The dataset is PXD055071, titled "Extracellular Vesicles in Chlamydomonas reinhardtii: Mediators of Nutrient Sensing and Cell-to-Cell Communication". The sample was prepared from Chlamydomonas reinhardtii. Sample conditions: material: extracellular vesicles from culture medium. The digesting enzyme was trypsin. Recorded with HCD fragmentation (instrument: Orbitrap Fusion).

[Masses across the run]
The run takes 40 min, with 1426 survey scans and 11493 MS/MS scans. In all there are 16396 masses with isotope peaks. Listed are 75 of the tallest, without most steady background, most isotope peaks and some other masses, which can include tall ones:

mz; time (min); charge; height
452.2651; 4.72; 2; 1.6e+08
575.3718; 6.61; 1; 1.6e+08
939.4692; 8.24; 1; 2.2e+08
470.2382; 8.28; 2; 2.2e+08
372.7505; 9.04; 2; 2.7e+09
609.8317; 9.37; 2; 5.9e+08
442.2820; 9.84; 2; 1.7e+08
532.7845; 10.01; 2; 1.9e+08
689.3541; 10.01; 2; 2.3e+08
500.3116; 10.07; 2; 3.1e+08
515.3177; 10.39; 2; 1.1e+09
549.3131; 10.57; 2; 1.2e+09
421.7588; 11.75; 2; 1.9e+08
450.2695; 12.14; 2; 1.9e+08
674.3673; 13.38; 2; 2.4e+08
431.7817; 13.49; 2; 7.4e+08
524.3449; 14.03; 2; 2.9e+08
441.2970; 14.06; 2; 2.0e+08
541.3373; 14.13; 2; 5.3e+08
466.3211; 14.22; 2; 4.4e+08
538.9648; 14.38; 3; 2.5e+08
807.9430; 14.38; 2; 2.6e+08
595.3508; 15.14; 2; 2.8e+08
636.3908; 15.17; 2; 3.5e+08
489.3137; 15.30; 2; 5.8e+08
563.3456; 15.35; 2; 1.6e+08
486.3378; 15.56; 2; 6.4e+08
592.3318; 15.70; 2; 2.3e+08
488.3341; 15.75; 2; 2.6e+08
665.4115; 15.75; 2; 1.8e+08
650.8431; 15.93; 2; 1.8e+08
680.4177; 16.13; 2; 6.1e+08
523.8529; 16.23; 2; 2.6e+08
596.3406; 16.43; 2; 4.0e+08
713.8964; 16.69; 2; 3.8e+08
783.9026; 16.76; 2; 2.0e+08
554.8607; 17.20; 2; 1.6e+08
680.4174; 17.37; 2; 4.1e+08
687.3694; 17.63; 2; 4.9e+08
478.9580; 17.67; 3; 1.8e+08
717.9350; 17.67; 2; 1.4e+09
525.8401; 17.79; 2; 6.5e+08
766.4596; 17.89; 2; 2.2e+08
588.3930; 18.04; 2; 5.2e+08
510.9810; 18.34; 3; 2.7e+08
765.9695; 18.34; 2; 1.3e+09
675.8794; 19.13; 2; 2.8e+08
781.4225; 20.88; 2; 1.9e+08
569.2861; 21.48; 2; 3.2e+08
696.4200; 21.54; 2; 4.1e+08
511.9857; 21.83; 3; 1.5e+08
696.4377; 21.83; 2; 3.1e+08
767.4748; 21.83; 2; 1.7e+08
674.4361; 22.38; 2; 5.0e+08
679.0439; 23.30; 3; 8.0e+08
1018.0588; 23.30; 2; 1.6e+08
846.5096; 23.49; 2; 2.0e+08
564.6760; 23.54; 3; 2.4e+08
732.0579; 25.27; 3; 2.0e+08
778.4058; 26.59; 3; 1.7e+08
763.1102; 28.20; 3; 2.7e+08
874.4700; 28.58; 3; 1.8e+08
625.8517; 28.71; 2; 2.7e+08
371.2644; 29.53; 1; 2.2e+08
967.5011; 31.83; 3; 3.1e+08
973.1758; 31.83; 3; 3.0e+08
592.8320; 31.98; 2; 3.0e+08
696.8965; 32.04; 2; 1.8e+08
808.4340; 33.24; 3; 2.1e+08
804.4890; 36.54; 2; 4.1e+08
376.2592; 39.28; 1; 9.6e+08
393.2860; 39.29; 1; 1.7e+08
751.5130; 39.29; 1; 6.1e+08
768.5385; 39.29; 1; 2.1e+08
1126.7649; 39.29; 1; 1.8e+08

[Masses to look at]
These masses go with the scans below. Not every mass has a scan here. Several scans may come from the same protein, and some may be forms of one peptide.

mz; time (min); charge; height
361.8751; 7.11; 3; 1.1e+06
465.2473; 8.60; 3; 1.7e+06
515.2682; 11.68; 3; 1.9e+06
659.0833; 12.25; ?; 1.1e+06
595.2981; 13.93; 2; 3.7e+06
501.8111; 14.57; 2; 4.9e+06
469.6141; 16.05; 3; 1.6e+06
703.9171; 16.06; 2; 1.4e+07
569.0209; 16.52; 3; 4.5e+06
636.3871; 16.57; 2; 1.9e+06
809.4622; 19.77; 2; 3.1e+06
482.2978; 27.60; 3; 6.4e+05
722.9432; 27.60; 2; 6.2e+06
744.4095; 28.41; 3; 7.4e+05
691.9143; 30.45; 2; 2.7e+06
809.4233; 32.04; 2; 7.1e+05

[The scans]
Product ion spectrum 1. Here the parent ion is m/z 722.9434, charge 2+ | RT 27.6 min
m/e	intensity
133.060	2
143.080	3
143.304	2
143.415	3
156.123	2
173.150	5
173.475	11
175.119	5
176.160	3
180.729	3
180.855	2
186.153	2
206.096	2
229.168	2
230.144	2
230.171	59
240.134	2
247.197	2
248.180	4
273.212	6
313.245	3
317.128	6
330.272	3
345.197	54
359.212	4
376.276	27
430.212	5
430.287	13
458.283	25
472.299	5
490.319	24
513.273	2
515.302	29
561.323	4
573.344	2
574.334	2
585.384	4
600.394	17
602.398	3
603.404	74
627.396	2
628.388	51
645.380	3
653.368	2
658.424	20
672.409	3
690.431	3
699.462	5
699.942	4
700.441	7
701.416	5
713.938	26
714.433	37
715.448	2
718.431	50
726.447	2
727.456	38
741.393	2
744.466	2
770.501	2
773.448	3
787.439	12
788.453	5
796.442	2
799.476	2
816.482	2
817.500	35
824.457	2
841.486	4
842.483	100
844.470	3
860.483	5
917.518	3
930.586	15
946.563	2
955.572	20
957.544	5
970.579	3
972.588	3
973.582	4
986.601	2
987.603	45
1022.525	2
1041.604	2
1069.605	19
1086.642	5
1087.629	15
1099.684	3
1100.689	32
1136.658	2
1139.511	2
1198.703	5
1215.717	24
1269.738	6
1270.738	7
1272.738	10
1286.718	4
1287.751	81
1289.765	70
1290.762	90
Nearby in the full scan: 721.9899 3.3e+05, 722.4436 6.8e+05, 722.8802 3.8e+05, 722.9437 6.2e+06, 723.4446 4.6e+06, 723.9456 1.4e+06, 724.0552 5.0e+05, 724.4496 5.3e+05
Potential peptides:
#1 (+229.16)-DLGLVDLNK(+229.16): 99%
Source protein: Superoxide dismutase [Mn], mitochondrial (SODA, Q42684)
Peak assignments:
230.171: tag ion
345.197: b_1
376.276: y_1
430.287: a_2
458.283: b_2
490.319: y_2
515.302: b_3
600.394: a_4
603.404: y_3
628.388: b_4
699.462: a_5
713.938: precursor-H2O(2+)
714.433: precursor-NH3(2+)
718.431: y_4
727.456: b_5
817.500: y_5
842.483: b_6
930.586: y_6
955.572: b_7
970.579: y_7-NH3
987.603: y_7
1069.605: b_8
1100.689: y_8

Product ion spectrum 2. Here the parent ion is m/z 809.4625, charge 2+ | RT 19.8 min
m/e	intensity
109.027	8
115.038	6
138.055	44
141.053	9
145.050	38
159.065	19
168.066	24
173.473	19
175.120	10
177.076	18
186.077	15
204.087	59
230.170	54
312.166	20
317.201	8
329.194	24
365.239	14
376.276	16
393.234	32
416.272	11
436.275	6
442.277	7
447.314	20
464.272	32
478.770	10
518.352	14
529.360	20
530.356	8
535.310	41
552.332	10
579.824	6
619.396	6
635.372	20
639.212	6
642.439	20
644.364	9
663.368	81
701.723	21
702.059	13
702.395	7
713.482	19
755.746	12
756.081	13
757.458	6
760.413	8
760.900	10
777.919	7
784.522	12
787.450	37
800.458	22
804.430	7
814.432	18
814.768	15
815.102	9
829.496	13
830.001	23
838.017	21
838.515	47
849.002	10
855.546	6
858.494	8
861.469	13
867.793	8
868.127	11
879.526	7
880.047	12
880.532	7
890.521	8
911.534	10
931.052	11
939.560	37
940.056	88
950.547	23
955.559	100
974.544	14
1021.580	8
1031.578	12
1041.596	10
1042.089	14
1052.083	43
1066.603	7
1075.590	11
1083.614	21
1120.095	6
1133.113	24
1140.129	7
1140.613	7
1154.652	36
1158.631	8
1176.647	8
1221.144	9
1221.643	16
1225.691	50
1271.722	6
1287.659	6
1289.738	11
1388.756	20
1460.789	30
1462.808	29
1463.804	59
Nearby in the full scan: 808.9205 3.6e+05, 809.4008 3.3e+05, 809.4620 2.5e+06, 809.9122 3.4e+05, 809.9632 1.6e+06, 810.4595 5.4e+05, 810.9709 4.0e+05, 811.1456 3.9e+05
Potential peptides:
#1 (+229.16)-YAAQPTITTLPGR: 99%
Source protein: Pherophorin domain-containing protein (CHLRE_09g404201v5, A0A2K3DCL5)
Peak assignments:
175.120: y_1
230.170: tag ion
312.166: y_3-NH3
329.194: y_3
365.239: a_1
393.234: b_1
436.275: a_2
442.277: y_4
464.272: b_2
535.310: b_3
635.372: a_4
644.364: y_6
663.368: b_4
757.458: y_7
760.413: b_5
800.458: precursor-H2O(2+)
858.494: y_8
861.469: b_6
955.559: y_9
974.544: b_7
1066.603: y_10-NH3
1075.590: b_8
1083.614: y_10
1154.652: y_11
1158.631: b_9-H2O
1176.647: b_9
1225.691: y_12
1271.722: b_10-H2O
1289.738: b_10

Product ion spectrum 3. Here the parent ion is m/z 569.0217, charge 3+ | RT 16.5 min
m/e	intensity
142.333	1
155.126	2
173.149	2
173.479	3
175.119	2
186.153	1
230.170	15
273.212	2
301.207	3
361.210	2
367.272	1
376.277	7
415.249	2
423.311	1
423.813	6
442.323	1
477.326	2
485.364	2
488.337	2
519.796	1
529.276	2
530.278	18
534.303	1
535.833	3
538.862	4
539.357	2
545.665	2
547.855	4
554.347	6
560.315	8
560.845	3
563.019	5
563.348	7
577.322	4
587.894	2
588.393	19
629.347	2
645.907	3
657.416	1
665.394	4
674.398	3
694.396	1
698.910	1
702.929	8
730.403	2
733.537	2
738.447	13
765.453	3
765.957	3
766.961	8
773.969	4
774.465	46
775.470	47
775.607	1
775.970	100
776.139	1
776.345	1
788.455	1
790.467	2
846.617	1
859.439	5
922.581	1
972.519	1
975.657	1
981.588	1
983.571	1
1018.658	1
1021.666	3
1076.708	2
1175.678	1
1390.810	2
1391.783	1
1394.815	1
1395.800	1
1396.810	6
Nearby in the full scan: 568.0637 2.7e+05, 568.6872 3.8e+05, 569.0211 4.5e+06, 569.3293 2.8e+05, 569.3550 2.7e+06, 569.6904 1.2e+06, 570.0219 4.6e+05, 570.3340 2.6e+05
Potential peptides:
#1 (+229.16)-ANDVTELK(+229.16)K(+229.16): 99%
Source protein: Uncharacterized protein (CHLRE_14g630847v5, A8IUU3)
Peak assignments:
230.170: tag ion
273.212: a_1
301.207: b_1
367.272: y_2(2+)
376.277: y_1
415.249: b_2
423.813: y_3(2+)
488.337: y_4(2+)
530.278: b_3
538.862: y_5(2+)
563.019: precursor-H2O(3+)
563.348: precursor-NH3(3+)
588.393: y_6(2+)
629.347: b_4
645.907: y_7(2+)
665.394: b_8(2+)
702.929: y_8(2+)
730.403: b_5
733.537: y_2
846.617: y_3
859.439: b_6
972.519: b_7
975.657: y_4
1076.708: y_5

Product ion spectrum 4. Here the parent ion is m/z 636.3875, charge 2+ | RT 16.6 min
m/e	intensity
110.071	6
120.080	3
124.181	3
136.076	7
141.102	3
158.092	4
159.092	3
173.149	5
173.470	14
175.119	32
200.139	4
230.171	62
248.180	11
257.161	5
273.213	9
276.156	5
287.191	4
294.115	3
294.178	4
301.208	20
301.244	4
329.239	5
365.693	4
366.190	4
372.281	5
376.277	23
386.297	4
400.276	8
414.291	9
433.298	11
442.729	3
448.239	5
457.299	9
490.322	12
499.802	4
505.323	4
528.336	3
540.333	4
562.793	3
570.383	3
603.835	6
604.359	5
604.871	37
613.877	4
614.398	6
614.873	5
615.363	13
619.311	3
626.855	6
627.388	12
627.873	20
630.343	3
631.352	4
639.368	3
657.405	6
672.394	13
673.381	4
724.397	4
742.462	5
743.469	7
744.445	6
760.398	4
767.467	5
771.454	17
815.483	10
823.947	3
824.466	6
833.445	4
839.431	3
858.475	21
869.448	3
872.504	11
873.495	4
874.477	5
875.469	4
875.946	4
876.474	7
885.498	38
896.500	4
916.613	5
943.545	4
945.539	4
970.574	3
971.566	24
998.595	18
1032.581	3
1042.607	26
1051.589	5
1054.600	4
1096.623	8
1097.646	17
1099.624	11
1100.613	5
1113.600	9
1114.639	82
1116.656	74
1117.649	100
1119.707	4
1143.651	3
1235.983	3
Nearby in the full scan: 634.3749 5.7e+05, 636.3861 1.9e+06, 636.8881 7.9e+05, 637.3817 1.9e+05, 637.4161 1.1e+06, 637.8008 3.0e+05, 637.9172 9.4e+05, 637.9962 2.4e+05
Potential peptides:
#1 (+229.16)-AINSGVNIVR: 99%
Source protein: CobW C-terminal domain-containing protein (CHLRE_01g052000v5, A0A2K3E861)
Peak assignments:
158.092: y_1-NH3
175.119: y_1
230.171: tag ion
257.161: y_2-NH3
273.213: a_1
301.208: b_1
386.297: a_2
414.291: b_2
528.336: b_3
615.363: b_4
627.388: precursor-H2O(2+)
627.873: precursor-NH3(2+)
657.405: y_6
672.394: b_5
744.445: y_7
771.454: b_6
858.475: y_8
885.498: b_7
971.566: y_9
998.595: b_8
1097.646: b_9

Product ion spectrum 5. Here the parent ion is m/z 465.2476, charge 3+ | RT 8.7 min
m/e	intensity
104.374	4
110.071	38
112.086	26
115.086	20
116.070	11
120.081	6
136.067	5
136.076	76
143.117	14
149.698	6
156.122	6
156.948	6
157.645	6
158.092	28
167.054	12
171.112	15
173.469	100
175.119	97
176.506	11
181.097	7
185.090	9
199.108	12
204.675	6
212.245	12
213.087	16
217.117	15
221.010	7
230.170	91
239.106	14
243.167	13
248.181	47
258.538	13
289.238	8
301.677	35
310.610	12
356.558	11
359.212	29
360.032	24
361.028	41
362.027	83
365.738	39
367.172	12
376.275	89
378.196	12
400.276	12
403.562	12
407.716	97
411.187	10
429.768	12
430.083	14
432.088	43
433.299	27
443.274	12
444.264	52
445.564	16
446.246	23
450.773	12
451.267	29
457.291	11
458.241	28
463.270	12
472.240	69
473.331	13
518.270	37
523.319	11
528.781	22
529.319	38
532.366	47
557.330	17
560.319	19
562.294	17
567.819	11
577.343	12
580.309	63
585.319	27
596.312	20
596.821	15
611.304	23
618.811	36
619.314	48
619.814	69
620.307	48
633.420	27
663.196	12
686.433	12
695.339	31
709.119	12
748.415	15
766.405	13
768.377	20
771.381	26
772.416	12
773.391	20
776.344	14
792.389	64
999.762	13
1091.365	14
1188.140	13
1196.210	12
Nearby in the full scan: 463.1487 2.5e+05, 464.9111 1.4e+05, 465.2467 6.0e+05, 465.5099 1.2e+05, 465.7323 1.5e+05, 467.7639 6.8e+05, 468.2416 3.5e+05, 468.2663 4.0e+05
Potential peptides:
#1 (+229.16)-ESRPDEIYR: 99%
Source protein: CobW C-terminal domain-containing protein (CHLRE_01g052000v5, A0A2K3E861)
Peak assignments:
112.086: imm R-NH3
136.076: imm Y
158.092: y_1-NH3
175.119: y_1
230.170: tag ion
301.677: b_3(2+)
359.212: b_1
407.716: b_5(2+)
446.246: b_2
451.267: y_3
472.240: b_6(2+)
518.270: y_8(2+)
528.781: b_7(2+)
562.294: y_4-H2O
580.309: y_4
585.319: b_3-NH3
695.339: y_5
792.389: y_6

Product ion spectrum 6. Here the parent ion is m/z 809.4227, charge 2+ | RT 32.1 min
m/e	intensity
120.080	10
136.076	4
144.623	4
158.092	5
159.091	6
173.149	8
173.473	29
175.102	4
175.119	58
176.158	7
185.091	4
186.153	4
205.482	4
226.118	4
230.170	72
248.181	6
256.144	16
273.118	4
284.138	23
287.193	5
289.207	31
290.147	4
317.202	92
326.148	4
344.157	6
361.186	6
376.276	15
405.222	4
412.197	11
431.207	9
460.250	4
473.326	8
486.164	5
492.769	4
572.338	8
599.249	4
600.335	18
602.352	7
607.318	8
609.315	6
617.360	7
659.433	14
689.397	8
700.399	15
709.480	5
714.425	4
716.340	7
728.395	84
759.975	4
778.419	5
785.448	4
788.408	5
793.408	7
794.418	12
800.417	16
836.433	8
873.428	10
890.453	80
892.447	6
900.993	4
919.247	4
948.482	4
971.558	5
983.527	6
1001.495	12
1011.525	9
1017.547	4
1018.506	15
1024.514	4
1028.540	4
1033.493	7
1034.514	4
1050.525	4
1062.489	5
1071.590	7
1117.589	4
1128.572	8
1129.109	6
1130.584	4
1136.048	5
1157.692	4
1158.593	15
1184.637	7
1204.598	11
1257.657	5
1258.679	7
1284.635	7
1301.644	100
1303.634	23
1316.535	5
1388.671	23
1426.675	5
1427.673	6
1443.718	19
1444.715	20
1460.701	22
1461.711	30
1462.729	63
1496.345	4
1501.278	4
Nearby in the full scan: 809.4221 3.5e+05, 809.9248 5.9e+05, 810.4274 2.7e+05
Potential peptides:
#1 (+229.16)-SPWQPWFVADR: 99%
Source protein: Carboxypeptidase (CHLRE_17g746597v5, A0A2K3CS44)
Peak assignments:
120.080: imm F
158.092: y_1-NH3
159.091: imm W
175.119: y_1
226.118: internal QP
230.170: tag ion
256.144: internal PW-CO
273.118: y_2-NH3
284.138: internal PW
289.207: a_1
290.147: y_2
317.202: b_1
344.157: y_3-NH3
361.186: y_3
412.197: internal PWQ
431.207: internal PWF
460.250: y_4
572.338: a_3
600.335: b_3
607.318: y_5
700.399: a_4
716.340: internal PWFVAD
728.395: b_4
793.408: y_6
800.417: precursor-H2O(2+)
873.428: y_7-NH3
890.453: y_7
983.527: a_6
1001.495: y_8-NH3
1011.525: b_6
1018.506: y_8
1158.593: b_7
1204.598: y_9
1257.657: b_8
1284.635: y_10-NH3
1301.644: y_10
1426.675: b_10-NH3
1427.673: b_10-NH3 isotope
1443.718: b_10
1444.715: b_10 isotope

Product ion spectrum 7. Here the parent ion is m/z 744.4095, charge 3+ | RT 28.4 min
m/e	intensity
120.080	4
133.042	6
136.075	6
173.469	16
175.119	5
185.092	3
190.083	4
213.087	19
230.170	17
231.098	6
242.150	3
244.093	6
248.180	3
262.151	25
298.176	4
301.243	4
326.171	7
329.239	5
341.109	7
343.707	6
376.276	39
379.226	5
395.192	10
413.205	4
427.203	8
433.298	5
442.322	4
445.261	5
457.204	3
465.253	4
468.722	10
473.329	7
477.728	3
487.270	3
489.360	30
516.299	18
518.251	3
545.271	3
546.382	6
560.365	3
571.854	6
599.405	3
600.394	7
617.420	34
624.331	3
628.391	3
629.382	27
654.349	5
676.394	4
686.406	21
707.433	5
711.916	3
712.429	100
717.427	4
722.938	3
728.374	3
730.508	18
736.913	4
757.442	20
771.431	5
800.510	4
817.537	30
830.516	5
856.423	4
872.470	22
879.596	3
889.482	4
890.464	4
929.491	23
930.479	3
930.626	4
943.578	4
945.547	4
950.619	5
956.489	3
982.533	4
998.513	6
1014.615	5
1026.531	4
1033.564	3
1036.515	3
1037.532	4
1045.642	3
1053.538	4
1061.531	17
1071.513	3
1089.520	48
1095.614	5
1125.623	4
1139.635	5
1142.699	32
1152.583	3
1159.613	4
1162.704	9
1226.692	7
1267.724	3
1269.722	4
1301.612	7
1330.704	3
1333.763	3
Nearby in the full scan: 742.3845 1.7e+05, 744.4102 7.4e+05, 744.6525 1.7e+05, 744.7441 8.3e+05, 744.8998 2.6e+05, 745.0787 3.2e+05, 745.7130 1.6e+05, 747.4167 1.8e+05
Potential peptides:
#1 (+229.16)-GASALGADGC(+57.02)PDLSLQLK(+229.16): 99%
Source protein: Nucleolar complex protein 2 (CHLRE_09g391652v5, A0A2K3DE77)
Peak assignments:
133.042: imm C(cam)
185.092: internal PD-CO
213.087: internal PD
230.170: tag ion
242.150: internal LQ
244.093: internal GAD
326.171: internal PDL
376.276: y_1
413.205: internal PDLS
445.261: b_3
489.360: y_2
516.299: b_4
571.854: y_8(2+)
599.405: y_3-H2O
600.394: y_3-NH3
617.420: y_3
629.382: b_5
654.349: internal PDLSLQ
686.406: b_6
730.508: y_4
757.442: b_7
800.510: y_5-NH3
817.537: y_5
872.470: b_8
929.491: b_9
930.626: y_6
1045.642: y_7
1061.531: a_10
1071.513: b_10-H2O
1089.520: b_10
1142.699: y_8
1301.612: b_12

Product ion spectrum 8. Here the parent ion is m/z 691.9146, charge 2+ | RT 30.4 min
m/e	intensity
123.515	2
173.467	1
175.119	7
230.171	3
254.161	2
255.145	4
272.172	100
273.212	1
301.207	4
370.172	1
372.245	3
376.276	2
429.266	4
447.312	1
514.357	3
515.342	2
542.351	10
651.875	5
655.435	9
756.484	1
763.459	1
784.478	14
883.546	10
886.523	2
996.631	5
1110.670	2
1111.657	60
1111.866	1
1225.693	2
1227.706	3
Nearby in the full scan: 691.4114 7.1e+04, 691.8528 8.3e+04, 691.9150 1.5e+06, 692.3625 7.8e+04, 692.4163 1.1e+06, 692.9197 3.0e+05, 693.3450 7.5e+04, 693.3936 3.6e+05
Potential peptides:
#1 (+229.16)-AAGIIEVLDPR: 99%
Source protein: Intraflagellar transport protein 172 (IFT172, Q5DM57)
Peak assignments:
175.119: y_1
230.171: tag ion
254.161: y_2-H2O
255.145: y_2-NH3
272.172: y_2
273.212: a_1
301.207: b_1
370.172: y_3-NH3
372.245: b_2
429.266: b_3
514.357: a_4
542.351: b_4
655.435: b_5
756.484: a_6
784.478: b_6
883.546: b_7
996.631: b_8
1111.657: b_9

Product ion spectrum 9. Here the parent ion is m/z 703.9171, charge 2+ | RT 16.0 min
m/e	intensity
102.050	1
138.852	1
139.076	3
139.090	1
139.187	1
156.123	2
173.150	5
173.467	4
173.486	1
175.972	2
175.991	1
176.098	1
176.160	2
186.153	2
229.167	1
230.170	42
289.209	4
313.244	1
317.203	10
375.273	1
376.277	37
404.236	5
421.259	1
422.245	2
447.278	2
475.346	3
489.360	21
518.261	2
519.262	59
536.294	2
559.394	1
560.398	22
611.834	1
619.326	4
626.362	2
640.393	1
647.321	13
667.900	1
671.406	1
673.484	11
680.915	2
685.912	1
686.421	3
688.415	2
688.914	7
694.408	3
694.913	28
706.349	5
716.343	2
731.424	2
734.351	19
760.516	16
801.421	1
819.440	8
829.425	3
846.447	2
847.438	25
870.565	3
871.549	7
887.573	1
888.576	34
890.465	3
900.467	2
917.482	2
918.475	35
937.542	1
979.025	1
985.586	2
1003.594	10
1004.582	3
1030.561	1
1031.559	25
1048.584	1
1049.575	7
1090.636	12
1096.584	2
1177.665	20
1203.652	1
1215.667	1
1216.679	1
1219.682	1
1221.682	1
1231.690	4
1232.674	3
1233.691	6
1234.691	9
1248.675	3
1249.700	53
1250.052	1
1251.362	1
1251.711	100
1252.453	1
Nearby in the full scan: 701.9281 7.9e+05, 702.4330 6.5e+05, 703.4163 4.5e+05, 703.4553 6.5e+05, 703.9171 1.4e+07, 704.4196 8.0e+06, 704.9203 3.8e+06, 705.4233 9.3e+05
Potential peptides:
#1 (+229.16)-SSDQSLALK(+229.16): 99%
Source protein: Intraflagellar transport protein 172 (IFT172, Q5DM57)
Peak assignments:
230.170: tag ion
289.209: a_1
317.203: b_1
376.277: y_1
404.236: b_2
489.360: y_2
519.262: b_3
560.398: y_3
619.326: a_4
647.321: b_4
673.484: y_4
694.913: precursor-H2O(2+)
716.343: b_5-H2O
734.351: b_5
760.516: y_5
819.440: a_6
829.425: b_6-H2O
847.438: b_6
870.565: y_6-H2O
871.549: y_6-NH3
888.576: y_6
900.467: b_7-H2O
918.475: b_7
985.586: y_7-H2O
1003.594: y_7
1031.559: b_8
1090.636: y_8

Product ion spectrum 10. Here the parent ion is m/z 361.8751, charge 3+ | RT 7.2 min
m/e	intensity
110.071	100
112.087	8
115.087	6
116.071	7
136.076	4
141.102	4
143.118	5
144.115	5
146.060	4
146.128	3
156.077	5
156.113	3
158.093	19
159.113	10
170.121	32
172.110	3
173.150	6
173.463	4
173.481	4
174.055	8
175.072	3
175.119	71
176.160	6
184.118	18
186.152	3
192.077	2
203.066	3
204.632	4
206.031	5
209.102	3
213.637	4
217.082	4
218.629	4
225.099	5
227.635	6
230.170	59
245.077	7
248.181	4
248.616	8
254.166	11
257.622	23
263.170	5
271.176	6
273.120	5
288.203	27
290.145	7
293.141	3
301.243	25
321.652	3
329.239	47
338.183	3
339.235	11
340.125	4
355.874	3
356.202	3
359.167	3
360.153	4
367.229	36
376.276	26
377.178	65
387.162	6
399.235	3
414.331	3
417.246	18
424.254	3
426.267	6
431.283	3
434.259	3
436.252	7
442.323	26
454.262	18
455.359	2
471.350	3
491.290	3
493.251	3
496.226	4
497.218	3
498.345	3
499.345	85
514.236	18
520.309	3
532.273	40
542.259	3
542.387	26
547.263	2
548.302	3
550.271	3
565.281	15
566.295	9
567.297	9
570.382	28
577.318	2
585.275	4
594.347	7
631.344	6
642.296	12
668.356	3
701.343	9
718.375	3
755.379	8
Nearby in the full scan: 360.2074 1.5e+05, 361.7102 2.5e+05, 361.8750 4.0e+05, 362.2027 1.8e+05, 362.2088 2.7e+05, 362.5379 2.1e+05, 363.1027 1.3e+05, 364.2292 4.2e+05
Potential peptides:
#1 (+229.16)-VLGAHSDR: 98%
Source protein: Nucleolar complex protein 2 (CHLRE_09g391652v5, A0A2K3DE77)
Peak assignments:
110.071: imm H
112.087: imm R-NH3
158.093: y_1-NH3
175.072: internal SD-CO
175.119: y_1
203.066: internal SD
209.102: internal AH
225.099: internal HS
230.170: tag ion
248.616: y_4-H2O(2+)
257.622: y_4(2+)
273.120: y_2-NH3
290.145: y_2
293.141: y_5(2+)
301.243: a_1
321.652: y_6(2+)
329.239: b_1
340.125: internal HSD
355.874: precursor-H2O(3+)
356.202: precursor-NH3(3+)
359.167: y_3-H2O
360.153: y_3-NH3
377.178: y_3
414.331: a_2
442.323: b_2
471.350: a_3
496.226: y_4-H2O
499.345: b_3
514.236: y_4
542.387: a_4
570.382: b_4
585.275: y_5
642.296: y_6
755.379: y_7

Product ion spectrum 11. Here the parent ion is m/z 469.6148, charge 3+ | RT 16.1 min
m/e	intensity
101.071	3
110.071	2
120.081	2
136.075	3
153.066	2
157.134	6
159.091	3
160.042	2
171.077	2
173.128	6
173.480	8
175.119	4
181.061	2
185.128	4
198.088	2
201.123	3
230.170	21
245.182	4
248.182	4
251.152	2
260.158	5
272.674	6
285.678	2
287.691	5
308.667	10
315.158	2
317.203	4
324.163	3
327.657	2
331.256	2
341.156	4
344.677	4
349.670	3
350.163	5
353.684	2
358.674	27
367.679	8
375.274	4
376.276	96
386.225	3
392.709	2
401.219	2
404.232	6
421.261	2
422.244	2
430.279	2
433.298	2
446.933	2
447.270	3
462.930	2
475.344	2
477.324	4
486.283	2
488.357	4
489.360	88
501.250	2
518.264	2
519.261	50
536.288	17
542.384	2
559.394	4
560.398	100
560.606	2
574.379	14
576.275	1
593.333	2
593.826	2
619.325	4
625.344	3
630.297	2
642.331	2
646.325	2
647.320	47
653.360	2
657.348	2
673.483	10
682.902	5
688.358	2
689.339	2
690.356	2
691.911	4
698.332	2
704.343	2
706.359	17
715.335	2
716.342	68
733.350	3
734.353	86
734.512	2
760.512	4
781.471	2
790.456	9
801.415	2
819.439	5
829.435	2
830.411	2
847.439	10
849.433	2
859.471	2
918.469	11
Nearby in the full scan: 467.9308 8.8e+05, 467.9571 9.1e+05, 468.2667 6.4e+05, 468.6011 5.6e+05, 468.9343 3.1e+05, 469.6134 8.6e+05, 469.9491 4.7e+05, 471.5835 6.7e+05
Same neutral mass as scan 9, in a different charge state and at about the same time. Recurring here: that scan's b_5, b_6, b_7, y_1, y_2, y_3, y_4 and y_5.
Potential peptides:
#1 (+229.16)-SSDQSLALK(+229.16): 99%
Source protein: Intraflagellar transport protein 172 (IFT172, Q5DM57)
Peak assignments:
101.071: imm Q
157.134: internal LA-CO
173.128: internal SL-CO
185.128: internal LA
201.123: internal SL
230.170: tag ion
245.182: y_2(2+)
317.203: b_1
376.276: y_1
386.225: b_2-H2O
404.232: b_2
489.360: y_2
501.250: b_3-H2O
519.261: b_3
542.384: y_3-H2O
560.398: y_3
619.325: a_4
630.297: b_4-NH3
647.320: b_4
673.483: y_4
706.359: a_5
716.342: b_5-H2O
734.353: b_5
760.512: y_5
819.439: a_6
829.435: b_6-H2O
830.411: b_6-NH3
847.439: b_6
918.469: b_7

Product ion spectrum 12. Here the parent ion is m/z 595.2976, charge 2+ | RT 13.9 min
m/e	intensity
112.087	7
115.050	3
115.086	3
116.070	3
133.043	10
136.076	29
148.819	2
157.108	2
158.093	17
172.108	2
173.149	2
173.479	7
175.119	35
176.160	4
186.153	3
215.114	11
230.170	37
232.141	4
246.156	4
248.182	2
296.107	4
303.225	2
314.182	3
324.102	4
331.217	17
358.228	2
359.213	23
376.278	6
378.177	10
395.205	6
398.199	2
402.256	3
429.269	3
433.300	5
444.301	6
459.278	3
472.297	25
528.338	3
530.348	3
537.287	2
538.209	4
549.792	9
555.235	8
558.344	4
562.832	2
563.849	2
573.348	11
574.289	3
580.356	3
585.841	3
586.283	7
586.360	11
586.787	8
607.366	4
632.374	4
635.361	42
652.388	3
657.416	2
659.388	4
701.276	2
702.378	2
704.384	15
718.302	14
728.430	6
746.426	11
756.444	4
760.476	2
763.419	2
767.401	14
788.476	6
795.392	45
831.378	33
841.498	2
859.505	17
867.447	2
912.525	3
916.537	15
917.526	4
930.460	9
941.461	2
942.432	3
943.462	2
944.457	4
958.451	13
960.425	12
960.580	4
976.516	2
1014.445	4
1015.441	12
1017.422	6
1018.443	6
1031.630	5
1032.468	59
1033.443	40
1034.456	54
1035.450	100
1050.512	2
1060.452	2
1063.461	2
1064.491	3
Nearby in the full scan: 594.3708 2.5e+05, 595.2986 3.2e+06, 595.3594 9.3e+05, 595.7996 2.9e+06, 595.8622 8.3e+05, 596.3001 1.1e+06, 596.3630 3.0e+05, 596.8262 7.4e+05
Potential peptides:
#1 (+229.16)-ELYC(+57.02)YGR: 99%
Source protein: Uncharacterized protein (CHLRE_14g630847v5, A8IUU3)
Peak assignments:
112.087: imm R-NH3
133.043: imm C(cam)
136.076: imm Y
157.108: y_1-H2O
158.093: y_1-NH3
175.119: y_1
215.114: y_2-NH3
230.170: tag ion
232.141: y_2
331.217: a_1
359.213: b_1
378.177: y_3-NH3
395.205: y_3
444.301: a_2
472.297: b_2
538.209: y_4-NH3
555.235: y_4
586.787: precursor-NH3(2+)
607.366: a_3
635.361: b_3
701.276: y_5-NH3
718.302: y_5
767.401: a_4
795.392: b_4
831.378: y_6
930.460: a_5
958.451: b_5

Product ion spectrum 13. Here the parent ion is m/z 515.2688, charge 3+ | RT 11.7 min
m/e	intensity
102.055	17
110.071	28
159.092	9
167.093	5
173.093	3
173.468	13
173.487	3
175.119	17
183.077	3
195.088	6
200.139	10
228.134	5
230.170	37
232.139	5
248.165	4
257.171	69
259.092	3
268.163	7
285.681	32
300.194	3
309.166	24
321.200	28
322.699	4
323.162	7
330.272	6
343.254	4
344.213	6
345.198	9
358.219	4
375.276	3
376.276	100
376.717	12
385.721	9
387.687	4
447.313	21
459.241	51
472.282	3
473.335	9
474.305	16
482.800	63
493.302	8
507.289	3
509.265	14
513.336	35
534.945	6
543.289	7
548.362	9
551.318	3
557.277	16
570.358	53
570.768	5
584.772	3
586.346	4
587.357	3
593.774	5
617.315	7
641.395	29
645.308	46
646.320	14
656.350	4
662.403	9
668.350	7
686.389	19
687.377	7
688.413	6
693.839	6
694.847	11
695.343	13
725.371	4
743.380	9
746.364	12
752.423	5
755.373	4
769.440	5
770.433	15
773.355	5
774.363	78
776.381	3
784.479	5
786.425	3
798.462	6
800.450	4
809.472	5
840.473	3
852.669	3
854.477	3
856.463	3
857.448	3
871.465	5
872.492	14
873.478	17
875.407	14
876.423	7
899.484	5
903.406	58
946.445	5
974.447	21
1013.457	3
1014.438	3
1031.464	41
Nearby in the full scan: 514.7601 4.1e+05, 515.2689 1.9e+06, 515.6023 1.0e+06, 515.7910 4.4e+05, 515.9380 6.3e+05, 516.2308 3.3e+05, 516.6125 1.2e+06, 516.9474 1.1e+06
Potential peptides:
#1 (+229.16)-NDWEEAGHK(+229.16): 99%
Source protein: Intraflagellar transport protein 172 (IFT172, Q5DM57)
Peak assignments:
102.055: imm E
110.071: imm H
159.092: imm W
167.093: internal GH-CO
195.088: internal GH
230.170: tag ion
257.171: y_2(2+)
259.092: internal EE
285.681: y_3(2+)
321.200: y_4(2+)
344.213: b_1
376.276: y_1
376.717: y_5-H2O(2+)
385.721: y_5(2+)
459.241: b_2
509.265: precursor-H2O(3+)
513.336: y_2
543.289: y_7(2+)
570.358: y_3
584.772: b_8(2+)
641.395: y_4
746.364: a_4
752.423: y_5-H2O
770.433: y_5
774.363: b_4
875.407: a_5
899.484: y_6
903.406: b_5
946.445: a_6
974.447: b_6
1013.457: b_7-H2O
1014.438: b_7-NH3
1031.464: b_7

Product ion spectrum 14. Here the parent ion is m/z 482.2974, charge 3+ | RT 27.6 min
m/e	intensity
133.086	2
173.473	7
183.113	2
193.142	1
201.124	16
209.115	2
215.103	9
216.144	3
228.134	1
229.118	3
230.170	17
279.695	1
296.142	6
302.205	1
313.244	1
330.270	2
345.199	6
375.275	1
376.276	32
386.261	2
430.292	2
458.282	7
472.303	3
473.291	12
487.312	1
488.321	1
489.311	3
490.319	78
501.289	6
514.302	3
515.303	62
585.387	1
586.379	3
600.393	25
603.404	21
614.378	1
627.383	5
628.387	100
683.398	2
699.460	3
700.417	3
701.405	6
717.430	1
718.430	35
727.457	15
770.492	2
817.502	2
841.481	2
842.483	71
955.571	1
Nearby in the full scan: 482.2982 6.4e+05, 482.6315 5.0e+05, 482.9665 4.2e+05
Same neutral mass as scan 1, in a different charge state and at about the same time. Recurring here: that scan's b_5, b_6, b_7, y_1, y_2, y_3, y_4 and y_5.
Potential peptides:
#1 (+229.16)-DLGLVDLNK(+229.16): 99%
Source protein: Superoxide dismutase [Mn], mitochondrial (SODA, Q42684)
Peak assignments:
201.124: internal DL-CO
215.103: internal VD
228.134: internal LN
229.118: internal DL
230.170: tag ion
302.205: y_3(2+)
345.199: b_1
376.276: y_1
430.292: a_2
458.282: b_2
473.291: y_2-NH3
487.312: a_3
490.319: y_2
515.303: b_3
586.379: y_3-NH3
600.393: a_4
603.404: y_3
628.387: b_4
699.460: a_5
700.417: y_4-H2O
701.405: y_4-NH3
718.430: y_4
727.457: b_5
817.502: y_5
842.483: b_6
955.571: b_7

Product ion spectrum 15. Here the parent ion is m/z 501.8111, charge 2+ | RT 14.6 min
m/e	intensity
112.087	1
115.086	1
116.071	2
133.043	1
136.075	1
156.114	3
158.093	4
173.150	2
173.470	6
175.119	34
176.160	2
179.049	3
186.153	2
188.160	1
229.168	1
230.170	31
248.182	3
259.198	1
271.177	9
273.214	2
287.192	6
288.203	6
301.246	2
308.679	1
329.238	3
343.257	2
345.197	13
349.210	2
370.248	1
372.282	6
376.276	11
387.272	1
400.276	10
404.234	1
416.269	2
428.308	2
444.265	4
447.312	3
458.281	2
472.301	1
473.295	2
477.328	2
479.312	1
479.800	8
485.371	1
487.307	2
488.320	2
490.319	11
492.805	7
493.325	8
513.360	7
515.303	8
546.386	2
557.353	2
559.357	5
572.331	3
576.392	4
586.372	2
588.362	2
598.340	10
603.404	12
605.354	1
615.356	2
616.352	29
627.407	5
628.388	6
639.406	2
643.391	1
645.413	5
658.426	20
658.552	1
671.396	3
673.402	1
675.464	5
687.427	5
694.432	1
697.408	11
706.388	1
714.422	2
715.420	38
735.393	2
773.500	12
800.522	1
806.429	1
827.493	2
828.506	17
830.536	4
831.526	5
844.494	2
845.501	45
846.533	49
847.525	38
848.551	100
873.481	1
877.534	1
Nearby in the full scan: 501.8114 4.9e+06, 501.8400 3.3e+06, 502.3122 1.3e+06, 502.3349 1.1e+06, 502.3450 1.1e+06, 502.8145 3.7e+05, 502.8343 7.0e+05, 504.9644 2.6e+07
Potential peptides:
#1 (+229.16)-DVATVIR: 99%
Source protein: Superoxide dismutase [Mn], mitochondrial (SODA, Q42684)
Peak assignments:
112.087: imm R-NH3
158.093: y_1-NH3
175.119: y_1
230.170: tag ion
271.177: y_2-NH3
288.203: y_2
345.197: b_1
370.248: y_3-NH3
387.272: y_3
416.269: a_2
444.265: b_2
487.307: a_3
488.320: y_4
492.805: precursor-H2O(2+)
515.303: b_3
559.357: y_5
598.340: b_4-H2O
616.352: b_4
658.426: y_6
687.427: a_5
697.408: b_5-H2O
715.420: b_5
828.506: b_6

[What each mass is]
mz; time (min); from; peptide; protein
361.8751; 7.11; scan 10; (+229.16)-VLGAHSDR; Nucleolar complex protein 2 (A0A2K3DE77)
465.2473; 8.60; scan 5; (+229.16)-ESRPDEIYR; CobW C-terminal domain-containing protein (A0A2K3E861)
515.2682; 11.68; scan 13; (+229.16)-NDWEEAGHK(+229.16); IFT172
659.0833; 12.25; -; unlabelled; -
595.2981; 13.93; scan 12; (+229.16)-ELYC(+57.02)YGR; Uncharacterized protein (A8IUU3)
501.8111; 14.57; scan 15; (+229.16)-DVATVIR; SODA
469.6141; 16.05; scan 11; (+229.16)-SSDQSLALK(+229.16); IFT172
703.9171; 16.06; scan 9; (+229.16)-SSDQSLALK(+229.16); IFT172
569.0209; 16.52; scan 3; (+229.16)-ANDVTELK(+229.16)K(+229.16); Uncharacterized protein (A8IUU3)
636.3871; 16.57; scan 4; (+229.16)-AINSGVNIVR; CobW C-terminal domain-containing protein (A0A2K3E861)
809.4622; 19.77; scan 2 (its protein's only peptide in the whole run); (+229.16)-YAAQPTITTLPGR; Pherophorin domain-containing protein (A0A2K3DCL5) (rests on one peptide)
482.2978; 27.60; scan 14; (+229.16)-DLGLVDLNK(+229.16); SODA
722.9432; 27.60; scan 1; (+229.16)-DLGLVDLNK(+229.16); SODA
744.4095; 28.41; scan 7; (+229.16)-GASALGADGC(+57.02)PDLSLQLK(+229.16); Nucleolar complex protein 2 (A0A2K3DE77)
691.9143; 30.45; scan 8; (+229.16)-AAGIIEVLDPR; IFT172
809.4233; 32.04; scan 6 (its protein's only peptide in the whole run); (+229.16)-SPWQPWFVADR; Carboxypeptidase (A0A2K3CS44) (rests on one peptide)

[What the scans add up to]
- Scans 1, 14 and 15: 2 peptides of Superoxide dismutase [Mn], mitochondrial (SODA, Q42684). These scans cover residues 51-59 and 69-75 of its 218 residues.
- Scans 3 and 12: 2 peptides of Uncharacterized protein (CHLRE_14g630847v5, A8IUU3). These scans cover residues 270-276 and 381-389 of its 399 residues.
- Scans 4 and 5: 2 peptides of CobW C-terminal domain-containing protein (CHLRE_01g052000v5, A0A2K3E861). These scans cover residues 219-228 and 421-429 of its 495 residues.
- Scans 7 and 10: 2 peptides of Nucleolar complex protein 2 (CHLRE_09g391652v5, A0A2K3DE77). These scans cover residues 578-585 and 664-681 of its 1044 residues.
- Scans 8, 9, 11 and 13: 3 peptides of Intraflagellar transport protein 172 (IFT172, Q5DM57). These scans cover residues 278-286, 903-913 and 1671-1679 of its 1755 residues.